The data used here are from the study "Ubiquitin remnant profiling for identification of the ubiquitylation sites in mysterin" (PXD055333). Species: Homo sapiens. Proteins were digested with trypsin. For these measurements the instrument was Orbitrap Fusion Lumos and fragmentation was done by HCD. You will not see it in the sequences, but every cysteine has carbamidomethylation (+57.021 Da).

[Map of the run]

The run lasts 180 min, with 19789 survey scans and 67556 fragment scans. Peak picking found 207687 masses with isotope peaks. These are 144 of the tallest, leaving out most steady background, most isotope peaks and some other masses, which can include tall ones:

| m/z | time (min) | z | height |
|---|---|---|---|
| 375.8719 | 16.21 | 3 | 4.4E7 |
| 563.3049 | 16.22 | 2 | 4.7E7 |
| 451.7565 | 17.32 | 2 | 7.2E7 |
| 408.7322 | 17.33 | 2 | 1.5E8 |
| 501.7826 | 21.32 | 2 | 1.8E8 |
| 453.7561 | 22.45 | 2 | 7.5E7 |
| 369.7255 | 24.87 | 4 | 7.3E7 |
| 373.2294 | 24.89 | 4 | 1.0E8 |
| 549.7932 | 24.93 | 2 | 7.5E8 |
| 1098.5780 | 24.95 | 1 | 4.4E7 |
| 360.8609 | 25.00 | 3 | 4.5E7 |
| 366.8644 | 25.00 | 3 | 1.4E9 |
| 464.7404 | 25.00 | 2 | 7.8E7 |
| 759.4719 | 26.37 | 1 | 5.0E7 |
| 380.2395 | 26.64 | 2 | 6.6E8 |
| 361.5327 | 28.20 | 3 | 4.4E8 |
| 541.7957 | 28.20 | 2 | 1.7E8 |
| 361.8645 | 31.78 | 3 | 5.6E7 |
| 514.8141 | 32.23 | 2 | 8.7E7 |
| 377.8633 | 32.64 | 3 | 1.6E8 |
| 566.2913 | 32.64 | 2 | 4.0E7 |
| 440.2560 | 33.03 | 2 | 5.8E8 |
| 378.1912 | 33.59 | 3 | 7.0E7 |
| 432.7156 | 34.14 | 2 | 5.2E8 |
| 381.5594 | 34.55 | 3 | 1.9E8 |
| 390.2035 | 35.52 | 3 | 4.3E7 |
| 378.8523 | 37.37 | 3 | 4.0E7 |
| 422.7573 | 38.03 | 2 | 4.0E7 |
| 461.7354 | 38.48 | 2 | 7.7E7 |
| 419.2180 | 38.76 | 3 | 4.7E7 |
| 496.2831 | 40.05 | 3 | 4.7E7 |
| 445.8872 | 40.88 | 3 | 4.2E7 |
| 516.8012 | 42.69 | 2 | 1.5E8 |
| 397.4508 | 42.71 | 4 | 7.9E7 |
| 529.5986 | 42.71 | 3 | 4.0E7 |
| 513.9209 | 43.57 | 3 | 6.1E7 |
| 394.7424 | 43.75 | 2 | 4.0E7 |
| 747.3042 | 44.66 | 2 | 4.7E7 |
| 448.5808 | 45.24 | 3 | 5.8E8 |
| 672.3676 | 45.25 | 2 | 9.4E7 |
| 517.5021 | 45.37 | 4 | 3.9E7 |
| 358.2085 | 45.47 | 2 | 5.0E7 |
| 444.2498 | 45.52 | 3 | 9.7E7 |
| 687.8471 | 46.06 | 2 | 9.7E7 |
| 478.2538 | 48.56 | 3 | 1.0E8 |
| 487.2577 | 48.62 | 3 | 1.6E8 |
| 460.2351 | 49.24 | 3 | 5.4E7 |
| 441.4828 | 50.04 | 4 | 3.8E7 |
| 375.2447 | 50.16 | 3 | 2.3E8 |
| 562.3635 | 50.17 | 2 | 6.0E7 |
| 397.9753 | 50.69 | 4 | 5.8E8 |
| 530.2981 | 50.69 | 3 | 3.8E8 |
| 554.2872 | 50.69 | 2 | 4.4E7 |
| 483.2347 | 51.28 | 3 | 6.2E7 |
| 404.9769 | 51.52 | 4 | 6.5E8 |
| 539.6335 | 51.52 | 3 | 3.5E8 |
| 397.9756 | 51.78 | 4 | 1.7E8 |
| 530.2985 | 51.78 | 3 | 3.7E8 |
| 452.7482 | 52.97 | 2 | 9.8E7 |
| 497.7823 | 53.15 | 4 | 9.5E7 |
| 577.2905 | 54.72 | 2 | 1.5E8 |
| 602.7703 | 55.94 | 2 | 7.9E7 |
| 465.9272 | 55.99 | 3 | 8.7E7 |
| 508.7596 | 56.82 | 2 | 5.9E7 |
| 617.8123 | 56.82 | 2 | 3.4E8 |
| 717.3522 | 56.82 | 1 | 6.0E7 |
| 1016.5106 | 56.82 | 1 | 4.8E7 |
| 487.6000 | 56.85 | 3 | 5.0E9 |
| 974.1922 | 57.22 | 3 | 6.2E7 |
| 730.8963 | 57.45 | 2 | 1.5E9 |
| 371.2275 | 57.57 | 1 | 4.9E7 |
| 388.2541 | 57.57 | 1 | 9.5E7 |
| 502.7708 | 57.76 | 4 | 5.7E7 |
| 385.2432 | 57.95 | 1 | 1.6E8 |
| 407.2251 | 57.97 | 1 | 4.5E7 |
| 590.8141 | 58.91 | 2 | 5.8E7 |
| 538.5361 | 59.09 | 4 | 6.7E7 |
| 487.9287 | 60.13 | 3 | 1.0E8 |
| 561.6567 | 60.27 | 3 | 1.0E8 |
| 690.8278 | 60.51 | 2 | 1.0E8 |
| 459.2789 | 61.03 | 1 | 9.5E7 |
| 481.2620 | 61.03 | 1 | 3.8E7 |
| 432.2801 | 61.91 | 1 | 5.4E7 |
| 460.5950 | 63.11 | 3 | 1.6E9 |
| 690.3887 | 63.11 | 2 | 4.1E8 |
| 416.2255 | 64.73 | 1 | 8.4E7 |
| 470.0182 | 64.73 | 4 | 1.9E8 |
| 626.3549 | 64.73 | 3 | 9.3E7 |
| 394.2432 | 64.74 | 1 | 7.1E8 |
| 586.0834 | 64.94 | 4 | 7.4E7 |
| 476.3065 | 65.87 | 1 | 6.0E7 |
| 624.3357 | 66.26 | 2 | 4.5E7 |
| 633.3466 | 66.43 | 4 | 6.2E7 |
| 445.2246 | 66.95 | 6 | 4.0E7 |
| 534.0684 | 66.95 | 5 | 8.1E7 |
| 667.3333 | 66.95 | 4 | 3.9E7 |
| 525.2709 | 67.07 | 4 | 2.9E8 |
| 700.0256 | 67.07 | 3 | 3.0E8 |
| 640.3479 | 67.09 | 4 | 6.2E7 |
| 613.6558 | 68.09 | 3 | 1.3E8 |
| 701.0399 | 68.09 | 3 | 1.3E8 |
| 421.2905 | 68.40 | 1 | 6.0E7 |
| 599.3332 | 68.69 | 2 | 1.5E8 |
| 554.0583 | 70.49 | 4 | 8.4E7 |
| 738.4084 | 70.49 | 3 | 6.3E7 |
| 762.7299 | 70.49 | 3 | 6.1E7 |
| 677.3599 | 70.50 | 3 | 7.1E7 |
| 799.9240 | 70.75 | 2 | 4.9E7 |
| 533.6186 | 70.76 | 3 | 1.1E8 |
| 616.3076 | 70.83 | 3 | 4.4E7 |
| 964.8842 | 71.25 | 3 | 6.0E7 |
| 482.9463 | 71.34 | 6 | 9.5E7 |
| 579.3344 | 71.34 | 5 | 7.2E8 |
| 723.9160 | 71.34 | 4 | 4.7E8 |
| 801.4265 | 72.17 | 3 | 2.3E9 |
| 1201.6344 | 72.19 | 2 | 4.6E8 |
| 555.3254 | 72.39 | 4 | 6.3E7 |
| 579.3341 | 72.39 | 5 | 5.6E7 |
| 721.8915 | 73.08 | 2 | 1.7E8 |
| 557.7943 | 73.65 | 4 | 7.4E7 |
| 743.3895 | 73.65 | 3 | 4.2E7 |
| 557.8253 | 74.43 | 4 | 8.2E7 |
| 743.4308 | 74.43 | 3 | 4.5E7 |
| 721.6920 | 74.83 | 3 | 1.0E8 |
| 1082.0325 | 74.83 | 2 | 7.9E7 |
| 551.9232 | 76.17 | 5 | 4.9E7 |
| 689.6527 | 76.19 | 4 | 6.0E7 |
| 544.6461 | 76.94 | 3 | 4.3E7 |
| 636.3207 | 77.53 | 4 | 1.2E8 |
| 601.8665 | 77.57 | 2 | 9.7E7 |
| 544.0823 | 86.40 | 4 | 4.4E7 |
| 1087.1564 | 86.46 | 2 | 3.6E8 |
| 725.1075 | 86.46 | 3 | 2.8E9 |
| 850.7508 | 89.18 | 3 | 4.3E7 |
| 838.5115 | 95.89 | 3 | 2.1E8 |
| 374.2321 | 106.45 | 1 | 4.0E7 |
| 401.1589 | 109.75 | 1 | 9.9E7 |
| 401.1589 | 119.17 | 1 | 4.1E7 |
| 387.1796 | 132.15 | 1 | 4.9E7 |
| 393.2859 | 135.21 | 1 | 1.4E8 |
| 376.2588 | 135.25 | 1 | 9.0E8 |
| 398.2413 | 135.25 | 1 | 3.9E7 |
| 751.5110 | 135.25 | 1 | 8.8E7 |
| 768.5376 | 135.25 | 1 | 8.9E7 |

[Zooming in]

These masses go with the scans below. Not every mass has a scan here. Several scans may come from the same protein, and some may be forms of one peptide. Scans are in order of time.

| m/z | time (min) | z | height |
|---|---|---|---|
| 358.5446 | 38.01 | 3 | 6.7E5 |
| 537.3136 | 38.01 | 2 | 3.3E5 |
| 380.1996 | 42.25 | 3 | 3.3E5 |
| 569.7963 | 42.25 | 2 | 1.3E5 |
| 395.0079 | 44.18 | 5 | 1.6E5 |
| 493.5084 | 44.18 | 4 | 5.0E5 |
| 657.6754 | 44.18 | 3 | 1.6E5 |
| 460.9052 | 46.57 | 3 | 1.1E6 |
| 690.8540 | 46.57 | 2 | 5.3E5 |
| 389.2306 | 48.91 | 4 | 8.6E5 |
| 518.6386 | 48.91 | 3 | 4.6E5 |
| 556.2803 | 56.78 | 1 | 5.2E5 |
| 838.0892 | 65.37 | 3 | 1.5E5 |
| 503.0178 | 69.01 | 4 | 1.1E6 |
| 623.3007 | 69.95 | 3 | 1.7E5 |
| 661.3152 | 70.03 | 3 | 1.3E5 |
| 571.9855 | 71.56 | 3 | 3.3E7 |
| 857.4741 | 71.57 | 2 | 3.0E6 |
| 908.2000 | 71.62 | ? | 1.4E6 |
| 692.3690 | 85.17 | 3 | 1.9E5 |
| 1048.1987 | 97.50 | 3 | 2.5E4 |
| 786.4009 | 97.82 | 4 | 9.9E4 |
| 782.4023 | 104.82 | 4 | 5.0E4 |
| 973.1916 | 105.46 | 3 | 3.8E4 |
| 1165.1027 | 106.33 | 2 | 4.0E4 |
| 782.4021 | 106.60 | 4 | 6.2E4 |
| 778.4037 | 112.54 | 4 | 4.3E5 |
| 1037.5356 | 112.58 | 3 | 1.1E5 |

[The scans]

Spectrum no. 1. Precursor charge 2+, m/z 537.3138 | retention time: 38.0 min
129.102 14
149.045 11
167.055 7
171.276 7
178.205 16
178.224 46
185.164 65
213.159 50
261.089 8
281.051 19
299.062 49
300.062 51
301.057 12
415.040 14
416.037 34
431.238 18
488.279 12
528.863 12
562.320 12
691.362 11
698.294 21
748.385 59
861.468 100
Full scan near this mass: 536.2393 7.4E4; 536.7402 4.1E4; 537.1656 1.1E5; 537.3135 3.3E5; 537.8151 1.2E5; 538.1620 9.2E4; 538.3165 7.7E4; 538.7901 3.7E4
Labelled peaks:
| m/z | ion |
|---|---|
| 562.32 | y5 |
| 691.36 | y6 +E |
| 748.39 | y7 +G |
| 861.47 | y8 +L |
| 431.24 | y8^2+ |
| 213.16 | b2 +VL |
| 129.10 | y1-18 |
| 185.16 | a2 |
Rank 1: VLLGETGKEK (prob. 90%)
Protein: Small ribosomal subunit protein uS17 (RPS11, P62280)

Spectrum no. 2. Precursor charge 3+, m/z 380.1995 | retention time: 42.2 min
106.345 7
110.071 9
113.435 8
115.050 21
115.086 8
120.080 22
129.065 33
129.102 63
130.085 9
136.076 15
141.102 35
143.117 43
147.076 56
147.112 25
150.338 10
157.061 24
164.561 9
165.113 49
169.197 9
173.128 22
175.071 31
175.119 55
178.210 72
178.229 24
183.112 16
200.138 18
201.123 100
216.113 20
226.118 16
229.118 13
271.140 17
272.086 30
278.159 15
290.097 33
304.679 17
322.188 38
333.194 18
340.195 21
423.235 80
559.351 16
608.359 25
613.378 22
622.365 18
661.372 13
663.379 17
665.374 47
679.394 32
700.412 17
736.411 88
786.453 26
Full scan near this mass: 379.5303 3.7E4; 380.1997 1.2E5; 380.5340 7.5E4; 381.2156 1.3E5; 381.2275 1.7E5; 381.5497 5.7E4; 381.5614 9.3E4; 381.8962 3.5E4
Labelled peaks:
| m/z | ion |
|---|---|
| 175.12 | y1 +R |
| 322.19 | y2 +F |
| 423.24 | y3 +T |
| 665.37 | y4 +K[+114.0429] |
| 333.19 | y4^2+ |
| 736.41 | y5 +A |
| 175.07 | b2 +SS |
| 290.10 | b3 +D |
| 157.06 | b2-18 |
| 272.09 | b3-18 |
| 147.08 | a2 |
| 120.08 | immonium F |
Rank 1: SSDIAK[+114.0429]TFR (prob. 99%)
Protein: Plastin-3 (PLS3, P13797)

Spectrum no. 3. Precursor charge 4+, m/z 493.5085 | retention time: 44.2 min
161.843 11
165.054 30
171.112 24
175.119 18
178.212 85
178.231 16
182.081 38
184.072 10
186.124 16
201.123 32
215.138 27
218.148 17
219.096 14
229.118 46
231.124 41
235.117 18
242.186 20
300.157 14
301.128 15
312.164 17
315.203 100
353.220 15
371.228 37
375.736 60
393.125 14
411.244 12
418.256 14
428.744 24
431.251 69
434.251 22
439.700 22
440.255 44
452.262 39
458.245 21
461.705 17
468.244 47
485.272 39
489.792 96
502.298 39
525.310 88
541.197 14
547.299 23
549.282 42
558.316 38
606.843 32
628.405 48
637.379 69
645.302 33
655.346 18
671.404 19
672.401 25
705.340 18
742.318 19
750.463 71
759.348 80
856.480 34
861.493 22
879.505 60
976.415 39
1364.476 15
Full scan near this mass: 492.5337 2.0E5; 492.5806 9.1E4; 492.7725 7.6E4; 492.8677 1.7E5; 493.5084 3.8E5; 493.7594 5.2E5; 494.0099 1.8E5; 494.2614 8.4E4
Labelled peaks:
| m/z | ion |
|---|---|
| 218.15 | y2 +AK |
| 315.20 | y3 +P |
| 452.26 | y4 +H |
| 637.38 | y6 +GK |
| 750.46 | y7 +L |
| 375.74 | y7^2+ |
| 879.51 | y8 +E |
| 440.26 | y8^2+ |
| 489.79 | y9^2+ +V |
| 525.31 | y10^2+ +A |
| 606.84 | y11^2+ +Y |
| 242.19 | b2 +KL |
| 371.23 | b3 +E |
| 485.27 | b4 +N |
| 645.30 | b5 +C |
| 759.35 | b6 +N |
| 461.71 | b7^2+ +Y |
| 201.12 | y2-17 |
| 434.25 | y4-18 |
| 861.49 | y8-18 |
| 431.25 | y8-18^2+ |
| 655.35 | y12-17^2+ |
| 353.22 | b3-18 |
| 468.24 | b4-17 |
| 742.32 | b6-17 |
| 976.42 | b8-17 |
| 171.11 | internal-AV |
| 186.12 | internal-GK |
| 229.12 | internal-VE |
| 235.12 | internal-HP |
| 300.16 | internal-AVE |
Rank 1: KLENCNYAVELGKHPAK (prob. 99%)
Protein: Plastin-3 (PLS3, P13797)

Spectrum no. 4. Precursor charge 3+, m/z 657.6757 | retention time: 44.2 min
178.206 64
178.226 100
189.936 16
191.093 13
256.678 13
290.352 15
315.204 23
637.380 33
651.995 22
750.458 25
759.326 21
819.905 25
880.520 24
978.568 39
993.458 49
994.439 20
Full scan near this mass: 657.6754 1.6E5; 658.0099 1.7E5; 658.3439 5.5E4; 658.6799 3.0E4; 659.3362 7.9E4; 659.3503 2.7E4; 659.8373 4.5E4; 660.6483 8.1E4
The same neutral mass as scan 3, at another charge and at about the same time. The peaks in common include that scan's y3, y6 and y7.
Labelled peaks:
| m/z | ion |
|---|---|
| 315.20 | y3 +PAK |
| 637.38 | y6 +GKH |
| 750.46 | y7 +L |
| 978.57 | y9 +VE |
| 993.46 | b8 |
| 819.91 | b14-18^2+ |
| 652.00 | precursor-17^3+ |
Rank 1: KLENCNYAVELGKHPAK (prob. 90%)
Protein: Plastin-3 (PLS3, P13797)

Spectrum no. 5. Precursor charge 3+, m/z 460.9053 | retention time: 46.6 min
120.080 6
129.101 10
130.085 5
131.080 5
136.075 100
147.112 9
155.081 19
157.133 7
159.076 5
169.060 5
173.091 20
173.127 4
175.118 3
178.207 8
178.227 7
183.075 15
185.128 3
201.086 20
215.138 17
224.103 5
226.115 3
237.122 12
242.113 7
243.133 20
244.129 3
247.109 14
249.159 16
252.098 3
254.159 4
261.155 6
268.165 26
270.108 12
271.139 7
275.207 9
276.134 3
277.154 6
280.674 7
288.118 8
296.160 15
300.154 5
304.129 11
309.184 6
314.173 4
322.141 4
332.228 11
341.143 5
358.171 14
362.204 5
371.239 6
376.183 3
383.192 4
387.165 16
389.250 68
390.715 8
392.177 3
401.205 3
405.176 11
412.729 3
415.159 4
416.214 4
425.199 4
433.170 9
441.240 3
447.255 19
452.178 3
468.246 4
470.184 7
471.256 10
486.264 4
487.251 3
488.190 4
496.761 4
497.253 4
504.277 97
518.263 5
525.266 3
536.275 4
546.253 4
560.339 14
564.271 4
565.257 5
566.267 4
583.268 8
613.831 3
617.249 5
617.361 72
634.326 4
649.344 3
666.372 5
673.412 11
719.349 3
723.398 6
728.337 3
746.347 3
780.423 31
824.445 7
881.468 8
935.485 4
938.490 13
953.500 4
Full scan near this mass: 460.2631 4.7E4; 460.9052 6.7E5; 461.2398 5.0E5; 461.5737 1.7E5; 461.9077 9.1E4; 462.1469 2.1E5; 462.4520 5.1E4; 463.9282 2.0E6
Labelled peaks:
| m/z | ion |
|---|---|
| 147.11 | y1 +K |
| 389.25 | y2 +K[+114.0429] |
| 504.28 | y3 +D |
| 617.36 | y4 +I |
| 309.18 | y4^2+ |
| 780.42 | y5 +Y |
| 390.72 | y5^2+ |
| 881.47 | y6 +T |
| 441.24 | y6^2+ |
| 938.49 | y7 +G |
| 201.09 | b2 +EA |
| 314.17 | b3 +I |
| 129.10 | y1-18 |
| 130.09 | y1-17 |
| 371.24 | y2-18 |
| 486.26 | y3-18 |
| 487.25 | y3-17 |
| 244.13 | y3-17^2+ |
| 525.27 | y8-18^2+ |
| 183.08 | b2-18 |
| 296.16 | b3-18 |
| 425.20 | b4-18 |
| 583.27 | b6-18 |
| 173.09 | a2 |
| 131.08 | internal-GT-28 |
| 157.13 | internal-AI-28 |
| 159.08 | internal-GT |
| 185.13 | internal-AI |
| 215.14 | internal-IE-28 |
| 243.13 | internal-IE |
| 249.16 | internal-YI-28 |
| 270.11 | internal-EGT-18 |
| 277.15 | internal-YI |
| 288.12 | internal-EGT |
| 300.15 | internal-IEG |
| 304.13 | internal-GTY-18 |
| 322.14 | internal-GTY |
| 358.17 | internal-DK[+114.0429] |
| 401.21 | internal-IEGT |
| 471.26 | internal-IDK[+114.0429] |
| 136.08 | immonium Y |
Rank 1: EAIEGTYIDK[+114.0429]K (prob. 98%)
Protein: Small ribosomal subunit protein uS17 (RPS11, P62280)

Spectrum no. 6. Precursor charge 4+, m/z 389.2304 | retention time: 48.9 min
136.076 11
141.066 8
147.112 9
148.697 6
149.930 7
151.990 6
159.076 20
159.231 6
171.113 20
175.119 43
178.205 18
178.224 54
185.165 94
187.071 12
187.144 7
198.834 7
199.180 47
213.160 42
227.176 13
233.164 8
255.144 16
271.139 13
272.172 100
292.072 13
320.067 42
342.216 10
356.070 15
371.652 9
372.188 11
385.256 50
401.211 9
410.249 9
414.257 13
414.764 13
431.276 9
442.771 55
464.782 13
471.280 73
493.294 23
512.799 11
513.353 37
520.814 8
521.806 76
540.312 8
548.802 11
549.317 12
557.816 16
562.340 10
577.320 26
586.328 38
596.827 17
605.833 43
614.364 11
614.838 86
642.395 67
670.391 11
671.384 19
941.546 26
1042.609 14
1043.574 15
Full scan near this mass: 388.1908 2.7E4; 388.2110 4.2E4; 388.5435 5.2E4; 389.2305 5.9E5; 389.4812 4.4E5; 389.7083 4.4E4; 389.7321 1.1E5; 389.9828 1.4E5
Against scan 1, this peptide measures about 480.28 Da heavier. Shared peaks include that scan's b2. Shifted by that mass, divided by the ion's charge: scan 1's y5 to 1042.61 (y8 here), y8^2+ to 671.38 (y11^2+ here).
Labelled peaks:
| m/z | ion |
|---|---|
| 175.12 | y1 +R |
| 272.17 | y2 +P |
| 385.26 | y3 +L |
| 513.35 | y4 +K |
| 642.40 | y5 +E |
| 442.77 | y6^2+ +K[+114.0429] |
| 941.55 | y7 +G |
| 471.28 | y7^2+ |
| 1042.61 | y8 +T |
| 521.81 | y8^2+ |
| 586.33 | y9^2+ +E |
| 614.84 | y10^2+ +G |
| 671.38 | y11^2+ +L |
| 213.16 | b2 +VL |
| 255.14 | y2-17 |
| 512.80 | y8-18^2+ |
| 577.32 | y9-18^2+ |
| 605.83 | y10-18^2+ |
| 185.17 | a2 |
| 141.07 | internal-TG-18 |
| 159.08 | internal-TG |
| 171.11 | internal-LG |
| 187.07 | internal-GE |
| 199.18 | internal-LL-28 |
| 227.18 | internal-LL |
| 372.19 | internal-K[+114.0429]E |
Rank 1: VLLGETGK[+114.0429]EKLPR (prob. 99%)
Protein: Small ribosomal subunit protein uS17 (RPS11, P62280)

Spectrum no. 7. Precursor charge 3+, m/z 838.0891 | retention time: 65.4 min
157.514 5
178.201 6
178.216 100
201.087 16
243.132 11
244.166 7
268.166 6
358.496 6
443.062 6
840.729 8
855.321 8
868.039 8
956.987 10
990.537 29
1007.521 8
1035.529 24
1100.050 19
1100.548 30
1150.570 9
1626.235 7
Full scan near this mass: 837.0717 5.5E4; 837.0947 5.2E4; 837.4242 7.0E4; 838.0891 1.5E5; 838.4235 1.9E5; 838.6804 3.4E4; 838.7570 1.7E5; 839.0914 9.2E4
Labelled peaks:
| m/z | ion |
|---|---|
| 990.54 | y9 |
| 1150.57 | y10 +C |
| 1035.53 | y17^2+ |
| 1100.05 | y18^2+ +E |
| 201.09 | b2 +EA |
| 1100.55 | y18^2+ 13C |
Rank 1: EAIEGTYIDK[+114.0429]KCPFTGNVSIR (prob. 50%); else EAIEGTYIDKK[+114.0429]CPFTGNVSIR (prob. 35%)
Localization is not certain.
Protein: Small ribosomal subunit protein uS17 (RPS11, P62280)

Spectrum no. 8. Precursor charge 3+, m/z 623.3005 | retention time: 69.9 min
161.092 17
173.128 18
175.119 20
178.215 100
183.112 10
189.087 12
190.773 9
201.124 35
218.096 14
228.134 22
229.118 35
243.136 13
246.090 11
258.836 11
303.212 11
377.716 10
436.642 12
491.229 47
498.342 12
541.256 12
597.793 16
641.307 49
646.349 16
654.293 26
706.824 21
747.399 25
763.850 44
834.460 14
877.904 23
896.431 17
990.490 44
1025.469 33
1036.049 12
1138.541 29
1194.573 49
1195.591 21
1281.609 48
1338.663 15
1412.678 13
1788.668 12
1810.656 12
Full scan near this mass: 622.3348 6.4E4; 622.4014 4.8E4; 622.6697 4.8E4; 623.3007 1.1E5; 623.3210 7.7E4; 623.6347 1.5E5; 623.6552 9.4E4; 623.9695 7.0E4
Labelled peaks:
| m/z | ion |
|---|---|
| 175.12 | y1 +R |
| 303.21 | y2 +K |
| 646.35 | y5 +DDL |
| 747.40 | y6 +T |
| 990.49 | y8 +NE |
| 1194.57 | y10 +GF |
| 597.79 | y10^2+ |
| 1281.61 | y11 +S |
| 641.31 | y11^2+ |
| 706.82 | y12^2+ +M |
| 763.85 | y13^2+ +N |
| 877.90 | y15^2+ +DI |
| 229.12 | b2 +ID |
| 201.12 | a2 |
| 218.10 | internal-NM-28 |
| 228.13 | internal-IN |
| 246.09 | internal-NM |
Rank 1: IDINMSGFNETDDLKR (prob. 99%)
Protein: Plastin-3 (PLS3, P13797)

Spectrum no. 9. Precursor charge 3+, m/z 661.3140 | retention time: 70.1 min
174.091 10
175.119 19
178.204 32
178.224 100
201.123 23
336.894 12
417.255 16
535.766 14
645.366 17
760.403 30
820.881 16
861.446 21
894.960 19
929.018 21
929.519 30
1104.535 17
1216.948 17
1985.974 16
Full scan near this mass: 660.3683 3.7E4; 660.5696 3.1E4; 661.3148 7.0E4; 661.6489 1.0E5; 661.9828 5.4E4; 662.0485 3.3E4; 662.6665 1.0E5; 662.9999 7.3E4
Against scan 8, the neutral mass is about 114.04 Da heavier. Shared peaks include that scan's y1. Moved by the same mass, divided by the ion's charge: scan 8's y2 to 417.26, y5 to 760.40, y6 to 861.45, y8 to 1104.54, y13^2+ to 820.88.
Labelled peaks:
| m/z | ion |
|---|---|
| 175.12 | y1 +R |
| 417.26 | y2 +K[+114.0429] |
| 645.37 | y4 +DL |
| 760.40 | y5 +D |
| 861.45 | y6 +T |
| 1104.54 | y8 +NE |
| 820.88 | y13^2+ |
| 201.12 | a2 |
Rank 1: IDINMSGFNETDDLK[+114.0429]R (prob. 90%)
Protein: Plastin-3 (PLS3, P13797)

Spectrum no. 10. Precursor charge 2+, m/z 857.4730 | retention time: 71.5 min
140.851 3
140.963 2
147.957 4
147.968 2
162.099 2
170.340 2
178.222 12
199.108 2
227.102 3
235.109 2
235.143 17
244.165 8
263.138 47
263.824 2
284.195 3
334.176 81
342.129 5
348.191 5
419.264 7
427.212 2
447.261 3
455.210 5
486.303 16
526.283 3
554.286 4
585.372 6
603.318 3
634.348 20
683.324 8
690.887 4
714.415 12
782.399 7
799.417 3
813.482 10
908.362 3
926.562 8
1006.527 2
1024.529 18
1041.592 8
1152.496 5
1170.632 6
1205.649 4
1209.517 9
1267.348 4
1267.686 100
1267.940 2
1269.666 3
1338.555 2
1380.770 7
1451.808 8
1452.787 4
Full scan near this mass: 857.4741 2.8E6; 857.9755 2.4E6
Labelled peaks:
| m/z | ion |
|---|---|
| 244.17 | y2 +PK |
| 486.30 | y3 +K[+114.0429] |
| 585.37 | y4 +V |
| 714.42 | y5 +E |
| 813.48 | y6 +V |
| 926.56 | y7 +L |
| 1041.59 | y8 +D |
| 1170.63 | y9 +E |
| 1267.69 | y10 +P |
| 634.35 | y10^2+ |
| 1380.77 | y11 +L |
| 690.89 | y11^2+ |
| 1451.81 | y12 +A |
| 263.14 | b2 +VY |
| 334.18 | b3 +A |
| 447.26 | b4 +L |
| 235.14 | a2 |
| 419.26 | a4 |
| 199.11 | internal-PE-28 |
| 227.10 | internal-PE |
| 235.11 | internal-YA |
| 342.13 | internal-PED |
| 348.19 | internal-YAL |
| 455.21 | internal-LPED |
| 683.32 | internal-PEDLVE |
Rank 1: VYALPEDLVEVK[+114.0429]PK (prob. 98%)
Protein: Plastin-3 (PLS3, P13797)

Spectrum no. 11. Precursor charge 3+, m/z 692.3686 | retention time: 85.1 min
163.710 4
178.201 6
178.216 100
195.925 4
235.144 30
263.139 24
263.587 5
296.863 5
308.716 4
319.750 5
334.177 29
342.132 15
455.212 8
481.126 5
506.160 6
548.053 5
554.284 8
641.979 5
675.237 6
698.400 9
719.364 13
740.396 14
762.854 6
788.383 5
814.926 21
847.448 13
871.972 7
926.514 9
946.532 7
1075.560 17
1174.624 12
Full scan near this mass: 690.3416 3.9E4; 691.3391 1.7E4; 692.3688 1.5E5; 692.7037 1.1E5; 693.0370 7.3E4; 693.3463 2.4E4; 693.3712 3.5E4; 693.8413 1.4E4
Relative to scan 10, the neutral mass is about 361.15 Da heavier. Shared peaks include scan 10's b2 and b3. Shifted by that mass, divided by the ion's charge: scan 10's y3 to 847.45 (y6 here), y4 to 946.53 (y7 here), y5 to 1075.56 (y8 here), y6 to 1174.62 (y9 here), y10^2+ to 814.93 (y13^2+ here).
Labelled peaks:
| m/z | ion |
|---|---|
| 719.36 | y5 |
| 847.45 | y6 +K |
| 946.53 | y7 +V |
| 1075.56 | y8 +E |
| 1174.62 | y9 +V |
| 814.93 | y13^2+ |
| 263.14 | b2 +VY |
| 334.18 | b3 +A |
| 788.38 | b7 |
| 235.14 | a2 |
| 342.13 | internal-PED |
| 455.21 | internal-LPED |
| 554.28 | internal-PEDLV |
Rank 1: VYALPEDLVEVKPK[+114.0429]MVM (prob. 85%); else VYALPEDLVEVK[+114.0429]PKMVM (prob. 10%)
Localization is not certain.
Protein: Plastin-3 (PLS3, P13797)

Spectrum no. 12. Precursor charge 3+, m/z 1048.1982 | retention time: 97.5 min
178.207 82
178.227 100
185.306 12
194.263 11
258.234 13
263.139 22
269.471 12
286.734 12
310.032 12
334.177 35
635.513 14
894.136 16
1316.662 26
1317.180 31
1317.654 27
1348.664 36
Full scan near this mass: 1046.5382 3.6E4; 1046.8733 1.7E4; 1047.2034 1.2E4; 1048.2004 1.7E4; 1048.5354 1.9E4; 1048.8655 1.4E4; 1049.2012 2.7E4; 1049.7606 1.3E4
Labelled peaks:
| m/z | ion |
|---|---|
| 1348.66 | y22^2+ |
| 263.14 | b2 +VY |
| 334.18 | b3 +A |
| 1316.66 | y22-64^2+ |
Rank 1: VYALPEDLVEVKPK[+114.0429]M[+15.9949]VM[+15.9949]TVFACLMGR (prob. 25%); else VYALPEDLVEVK[+114.0429]PKM[+15.9949]VM[+15.9949]TVFACLMGR (prob. 15%); else VYALPEDLVEVK[+114.0429]PKMVM[+15.9949]TVFACLM[+15.9949]GR (prob. 10%)
Localization is not certain.
Protein: Plastin-3 (PLS3, P13797), if the peptide is right

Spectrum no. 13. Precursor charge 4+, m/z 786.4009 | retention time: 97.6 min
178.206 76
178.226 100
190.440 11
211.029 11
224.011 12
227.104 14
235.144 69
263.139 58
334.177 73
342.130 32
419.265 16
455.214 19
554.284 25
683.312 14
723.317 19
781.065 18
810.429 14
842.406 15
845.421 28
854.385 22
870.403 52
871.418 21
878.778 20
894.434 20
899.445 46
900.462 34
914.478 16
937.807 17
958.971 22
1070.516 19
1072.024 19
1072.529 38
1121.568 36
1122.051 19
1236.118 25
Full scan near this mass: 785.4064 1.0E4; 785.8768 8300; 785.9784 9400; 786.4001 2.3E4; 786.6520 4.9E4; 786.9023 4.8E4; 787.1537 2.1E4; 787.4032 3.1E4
Labelled peaks:
| m/z | ion |
|---|---|
| 723.32 | y6 |
| 870.40 | y7 +F |
| 1070.52 | y9 +TV |
| 1072.02 | y17^2+ |
| 1121.57 | y18^2+ +V |
| 899.45 | y22^3+ |
| 263.14 | b2 +VY |
| 334.18 | b3 +A |
| 235.14 | a2 |
| 342.13 | internal-PED |
| 455.21 | internal-LPED |
| 554.28 | internal-PEDLV |
| 1072.53 | y17^2+ 13C |
Rank 1: VYALPEDLVEVK[+114.0429]PKMVM[+15.9949]TVFACLM[+15.9949]GR (prob. 35%); else VYALPEDLVEVKPK[+114.0429]M[+15.9949]VMTVFACLM[+15.9949]GR (prob. 35%); else VYALPEDLVEVK[+114.0429]PKM[+15.9949]VMTVFACLM[+15.9949]GR (prob. 20%)
Localization is not certain.
Protein: Plastin-3 (PLS3, P13797)

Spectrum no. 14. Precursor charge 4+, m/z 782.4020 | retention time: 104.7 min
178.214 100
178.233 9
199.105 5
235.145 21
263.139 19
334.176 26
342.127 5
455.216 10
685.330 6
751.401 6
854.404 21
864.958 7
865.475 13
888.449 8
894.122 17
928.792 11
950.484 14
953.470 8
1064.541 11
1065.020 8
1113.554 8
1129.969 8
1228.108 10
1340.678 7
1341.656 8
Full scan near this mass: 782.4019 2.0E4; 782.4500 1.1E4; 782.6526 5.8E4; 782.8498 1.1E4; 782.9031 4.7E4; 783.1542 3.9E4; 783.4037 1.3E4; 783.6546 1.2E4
Labelled peaks:
| m/z | ion |
|---|---|
| 854.40 | y7 |
| 953.47 | y8 +V |
| 1113.55 | y18^2+ |
| 1340.68 | y22^2+ |
| 894.12 | y22^3+ |
| 263.14 | b2 +VY |
| 334.18 | b3 +A |
| 235.15 | a2 |
| 342.13 | internal-PED |
| 455.22 | internal-LPED |
Rank 1: VYALPEDLVEVKPK[+114.0429]M[+15.9949]VMTVFACLMGR (prob. 25%); else VYALPEDLVEVK[+114.0429]PKMVM[+15.9949]TVFACLMGR (prob. 15%); else VYALPEDLVEVK[+114.0429]PKM[+15.9949]VMTVFACLMGR (prob. 15%)
Localization is not certain.
Protein: Plastin-3 (PLS3, P13797), if the peptide is right

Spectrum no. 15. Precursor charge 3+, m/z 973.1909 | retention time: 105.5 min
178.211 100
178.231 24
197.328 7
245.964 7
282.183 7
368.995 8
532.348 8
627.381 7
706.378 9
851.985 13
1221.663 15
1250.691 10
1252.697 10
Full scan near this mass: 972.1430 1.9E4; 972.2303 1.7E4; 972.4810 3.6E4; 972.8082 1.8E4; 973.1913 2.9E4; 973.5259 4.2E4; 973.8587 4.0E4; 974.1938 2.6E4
Labelled peaks:
| m/z | ion |
|---|---|
| 706.38 | y6 |
| 1250.69 | y11 |
| 851.99 | y14^2+ +PK[+114.0429]L |
| 1221.66 | y22^2+ |
Rank 1: QFVTPADVVSGNPK[+114.0429]LNLAFVANLFNK (prob. 55%)
Protein: Plastin-3 (PLS3, P13797), if the peptide is right

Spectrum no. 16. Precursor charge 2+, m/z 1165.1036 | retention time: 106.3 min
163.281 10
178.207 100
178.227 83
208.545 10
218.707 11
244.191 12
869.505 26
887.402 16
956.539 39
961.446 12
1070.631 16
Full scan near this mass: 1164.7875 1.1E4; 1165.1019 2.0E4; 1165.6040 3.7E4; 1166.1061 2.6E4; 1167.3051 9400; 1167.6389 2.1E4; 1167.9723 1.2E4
Labelled peaks:
| m/z | ion |
|---|---|
| 869.51 | y7 |
| 956.54 | y8 +S |
| 887.40 | b8 |
Rank 1: DGETLEELMK[+114.0429]LSPEELLLR (prob. 60%)
Protein: Plastin-3 (PLS3, P13797), if the peptide is right

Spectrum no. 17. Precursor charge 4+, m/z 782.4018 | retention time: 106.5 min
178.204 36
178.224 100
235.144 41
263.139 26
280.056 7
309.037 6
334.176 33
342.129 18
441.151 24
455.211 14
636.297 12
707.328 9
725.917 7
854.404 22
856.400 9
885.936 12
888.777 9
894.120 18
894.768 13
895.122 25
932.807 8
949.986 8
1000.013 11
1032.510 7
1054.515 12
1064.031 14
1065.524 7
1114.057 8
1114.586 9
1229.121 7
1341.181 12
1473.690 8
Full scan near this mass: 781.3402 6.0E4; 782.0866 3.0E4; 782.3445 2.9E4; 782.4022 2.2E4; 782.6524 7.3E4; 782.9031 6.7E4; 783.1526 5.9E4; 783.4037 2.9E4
Labelled peaks:
| m/z | ion |
|---|---|
| 636.30 | y5 |
| 707.33 | y6 +A |
| 854.40 | y7 +F |
| 1054.52 | y9 +TV |
| 885.94 | y14^2+ |
| 949.99 | y15^2+ +K |
| 1064.03 | y17^2+ +EV |
| 894.12 | y22^3+ |
| 263.14 | b2 +VY |
| 334.18 | b3 +A |
| 235.14 | a2 |
| 342.13 | internal-PED |
| 455.21 | internal-LPED |
Rank 1: VYALPEDLVEVKPK[+114.0429]MVM[+15.9949]TVFACLMGR (prob. 50%); else VYALPEDLVEVKPK[+114.0429]M[+15.9949]VMTVFACLMGR (prob. 30%); else VYALPEDLVEVK[+114.0429]PKM[+15.9949]VMTVFACLMGR (prob. 5%)
Localization is not certain.
Protein: Plastin-3 (PLS3, P13797)

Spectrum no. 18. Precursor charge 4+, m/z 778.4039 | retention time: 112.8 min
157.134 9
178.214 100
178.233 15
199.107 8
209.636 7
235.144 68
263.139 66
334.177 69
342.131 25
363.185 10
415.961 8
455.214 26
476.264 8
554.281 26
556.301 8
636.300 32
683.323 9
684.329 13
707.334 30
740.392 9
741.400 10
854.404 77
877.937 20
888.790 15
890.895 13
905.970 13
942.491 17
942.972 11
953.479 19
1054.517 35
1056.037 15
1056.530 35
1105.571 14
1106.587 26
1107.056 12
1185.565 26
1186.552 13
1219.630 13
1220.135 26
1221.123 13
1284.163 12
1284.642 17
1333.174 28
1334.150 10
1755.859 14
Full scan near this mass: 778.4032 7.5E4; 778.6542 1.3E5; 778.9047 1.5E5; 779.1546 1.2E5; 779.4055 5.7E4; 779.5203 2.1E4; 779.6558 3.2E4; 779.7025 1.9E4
Labelled peaks:
| m/z | ion |
|---|---|
| 363.19 | y3 +MGR |
| 476.26 | y4 +L |
| 636.30 | y5 +C |
| 707.33 | y6 +A |
| 854.40 | y7 +F |
| 953.48 | y8 +V |
| 1054.52 | y9 +T |
| 1185.57 | y10 +M |
| 1284.64 | y11 +V |
| 877.94 | y14^2+ +PK[+114.0429]M |
| 1056.04 | y17^2+ +EVK |
| 1105.57 | y18^2+ +V |
| 1219.63 | y20^2+ +DL |
| 1284.16 | y21^2+ +E |
| 888.79 | y22^3+ +P |
| 263.14 | b2 +VY |
| 334.18 | b3 +A |
| 235.14 | a2 |
| 342.13 | internal-PED |
| 455.21 | internal-LPED |
| 554.28 | internal-PEDLV |
| 683.32 | internal-PEDLVE |
| 1056.53 | y17^2+ 13C |
| 1220.14 | y20^2+ 13C |
Rank 1: VYALPEDLVEVKPK[+114.0429]MVMTVFACLMGR (prob. 95%)
Protein: Plastin-3 (PLS3, P13797)

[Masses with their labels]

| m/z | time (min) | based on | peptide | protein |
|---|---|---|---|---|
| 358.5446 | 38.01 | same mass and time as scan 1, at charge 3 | VLLGETGKEK | RPS11 |
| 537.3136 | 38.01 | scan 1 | VLLGETGKEK | RPS11 |
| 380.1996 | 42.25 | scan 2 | SSDIAK[+114.0429]TFR | PLS3 |
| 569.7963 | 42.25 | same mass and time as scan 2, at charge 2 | SSDIAK[+114.0429]TFR | PLS3 |
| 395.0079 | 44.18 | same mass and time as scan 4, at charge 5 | KLENCNYAVELGKHPAK | PLS3 |
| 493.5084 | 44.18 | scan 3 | KLENCNYAVELGKHPAK | PLS3 |
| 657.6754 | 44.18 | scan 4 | KLENCNYAVELGKHPAK | PLS3 |
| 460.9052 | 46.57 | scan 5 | EAIEGTYIDK[+114.0429]K | RPS11 |
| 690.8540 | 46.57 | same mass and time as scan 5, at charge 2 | EAIEGTYIDK[+114.0429]K | RPS11 |
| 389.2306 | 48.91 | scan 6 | VLLGETGK[+114.0429]EKLPR | RPS11 |
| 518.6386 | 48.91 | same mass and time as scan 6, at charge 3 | VLLGETGK[+114.0429]EKLPR | RPS11 |
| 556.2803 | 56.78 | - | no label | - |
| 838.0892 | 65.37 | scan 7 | EAIEGTYIDK[+114.0429]KCPFTGNVSIR (site uncertain) | RPS11 |
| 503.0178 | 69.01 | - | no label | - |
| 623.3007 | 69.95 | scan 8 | IDINMSGFNETDDLKR | PLS3 |
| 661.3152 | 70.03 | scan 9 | IDINMSGFNETDDLK[+114.0429]R | PLS3 |
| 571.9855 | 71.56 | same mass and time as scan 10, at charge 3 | VYALPEDLVEVK[+114.0429]PK | PLS3 |
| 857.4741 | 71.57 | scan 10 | VYALPEDLVEVK[+114.0429]PK | PLS3 |
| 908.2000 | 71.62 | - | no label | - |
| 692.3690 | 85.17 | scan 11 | VYALPEDLVEVKPK[+114.0429]MVM (site uncertain) | PLS3 |
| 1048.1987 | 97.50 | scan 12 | VYALPEDLVEVKPK[+114.0429]M[+15.9949]VM[+15.9949]TVFACLMGR (only a guess) | PLS3, if the peptide is right |
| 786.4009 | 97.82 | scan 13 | VYALPEDLVEVK[+114.0429]PKMVM[+15.9949]TVFACLM[+15.9949]GR (site uncertain) | PLS3 |
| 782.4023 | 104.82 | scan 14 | VYALPEDLVEVKPK[+114.0429]M[+15.9949]VMTVFACLMGR (only a guess) | PLS3, if the peptide is right |
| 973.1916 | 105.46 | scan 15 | QFVTPADVVSGNPK[+114.0429]LNLAFVANLFNK (uncertain) | PLS3, if the peptide is right |
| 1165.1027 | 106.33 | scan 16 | DGETLEELMK[+114.0429]LSPEELLLR (uncertain) | PLS3, if the peptide is right |
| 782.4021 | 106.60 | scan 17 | VYALPEDLVEVKPK[+114.0429]MVM[+15.9949]TVFACLMGR (site uncertain) | PLS3 |
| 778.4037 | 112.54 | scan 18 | VYALPEDLVEVKPK[+114.0429]MVMTVFACLMGR | PLS3 |
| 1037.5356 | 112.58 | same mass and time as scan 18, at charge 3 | VYALPEDLVEVKPK[+114.0429]MVMTVFACLMGR | PLS3 |

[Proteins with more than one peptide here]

- Scans 1, 5, 6 and 7: 4 peptides of Small ribosomal subunit protein uS17 (RPS11, P62280). These scans cover residues 23-35 and 49-69 of its 158 residues.
- Scans 2, 3, 4, 8, 9, 10, 11, 13, 17 and 18: 6 peptides of Plastin-3 (PLS3, P13797). These scans cover residues 86-94, 321-336, 459-475 and 600-625 of its 630 residues. Scans 12, 14, 15 and 16 may belong here too.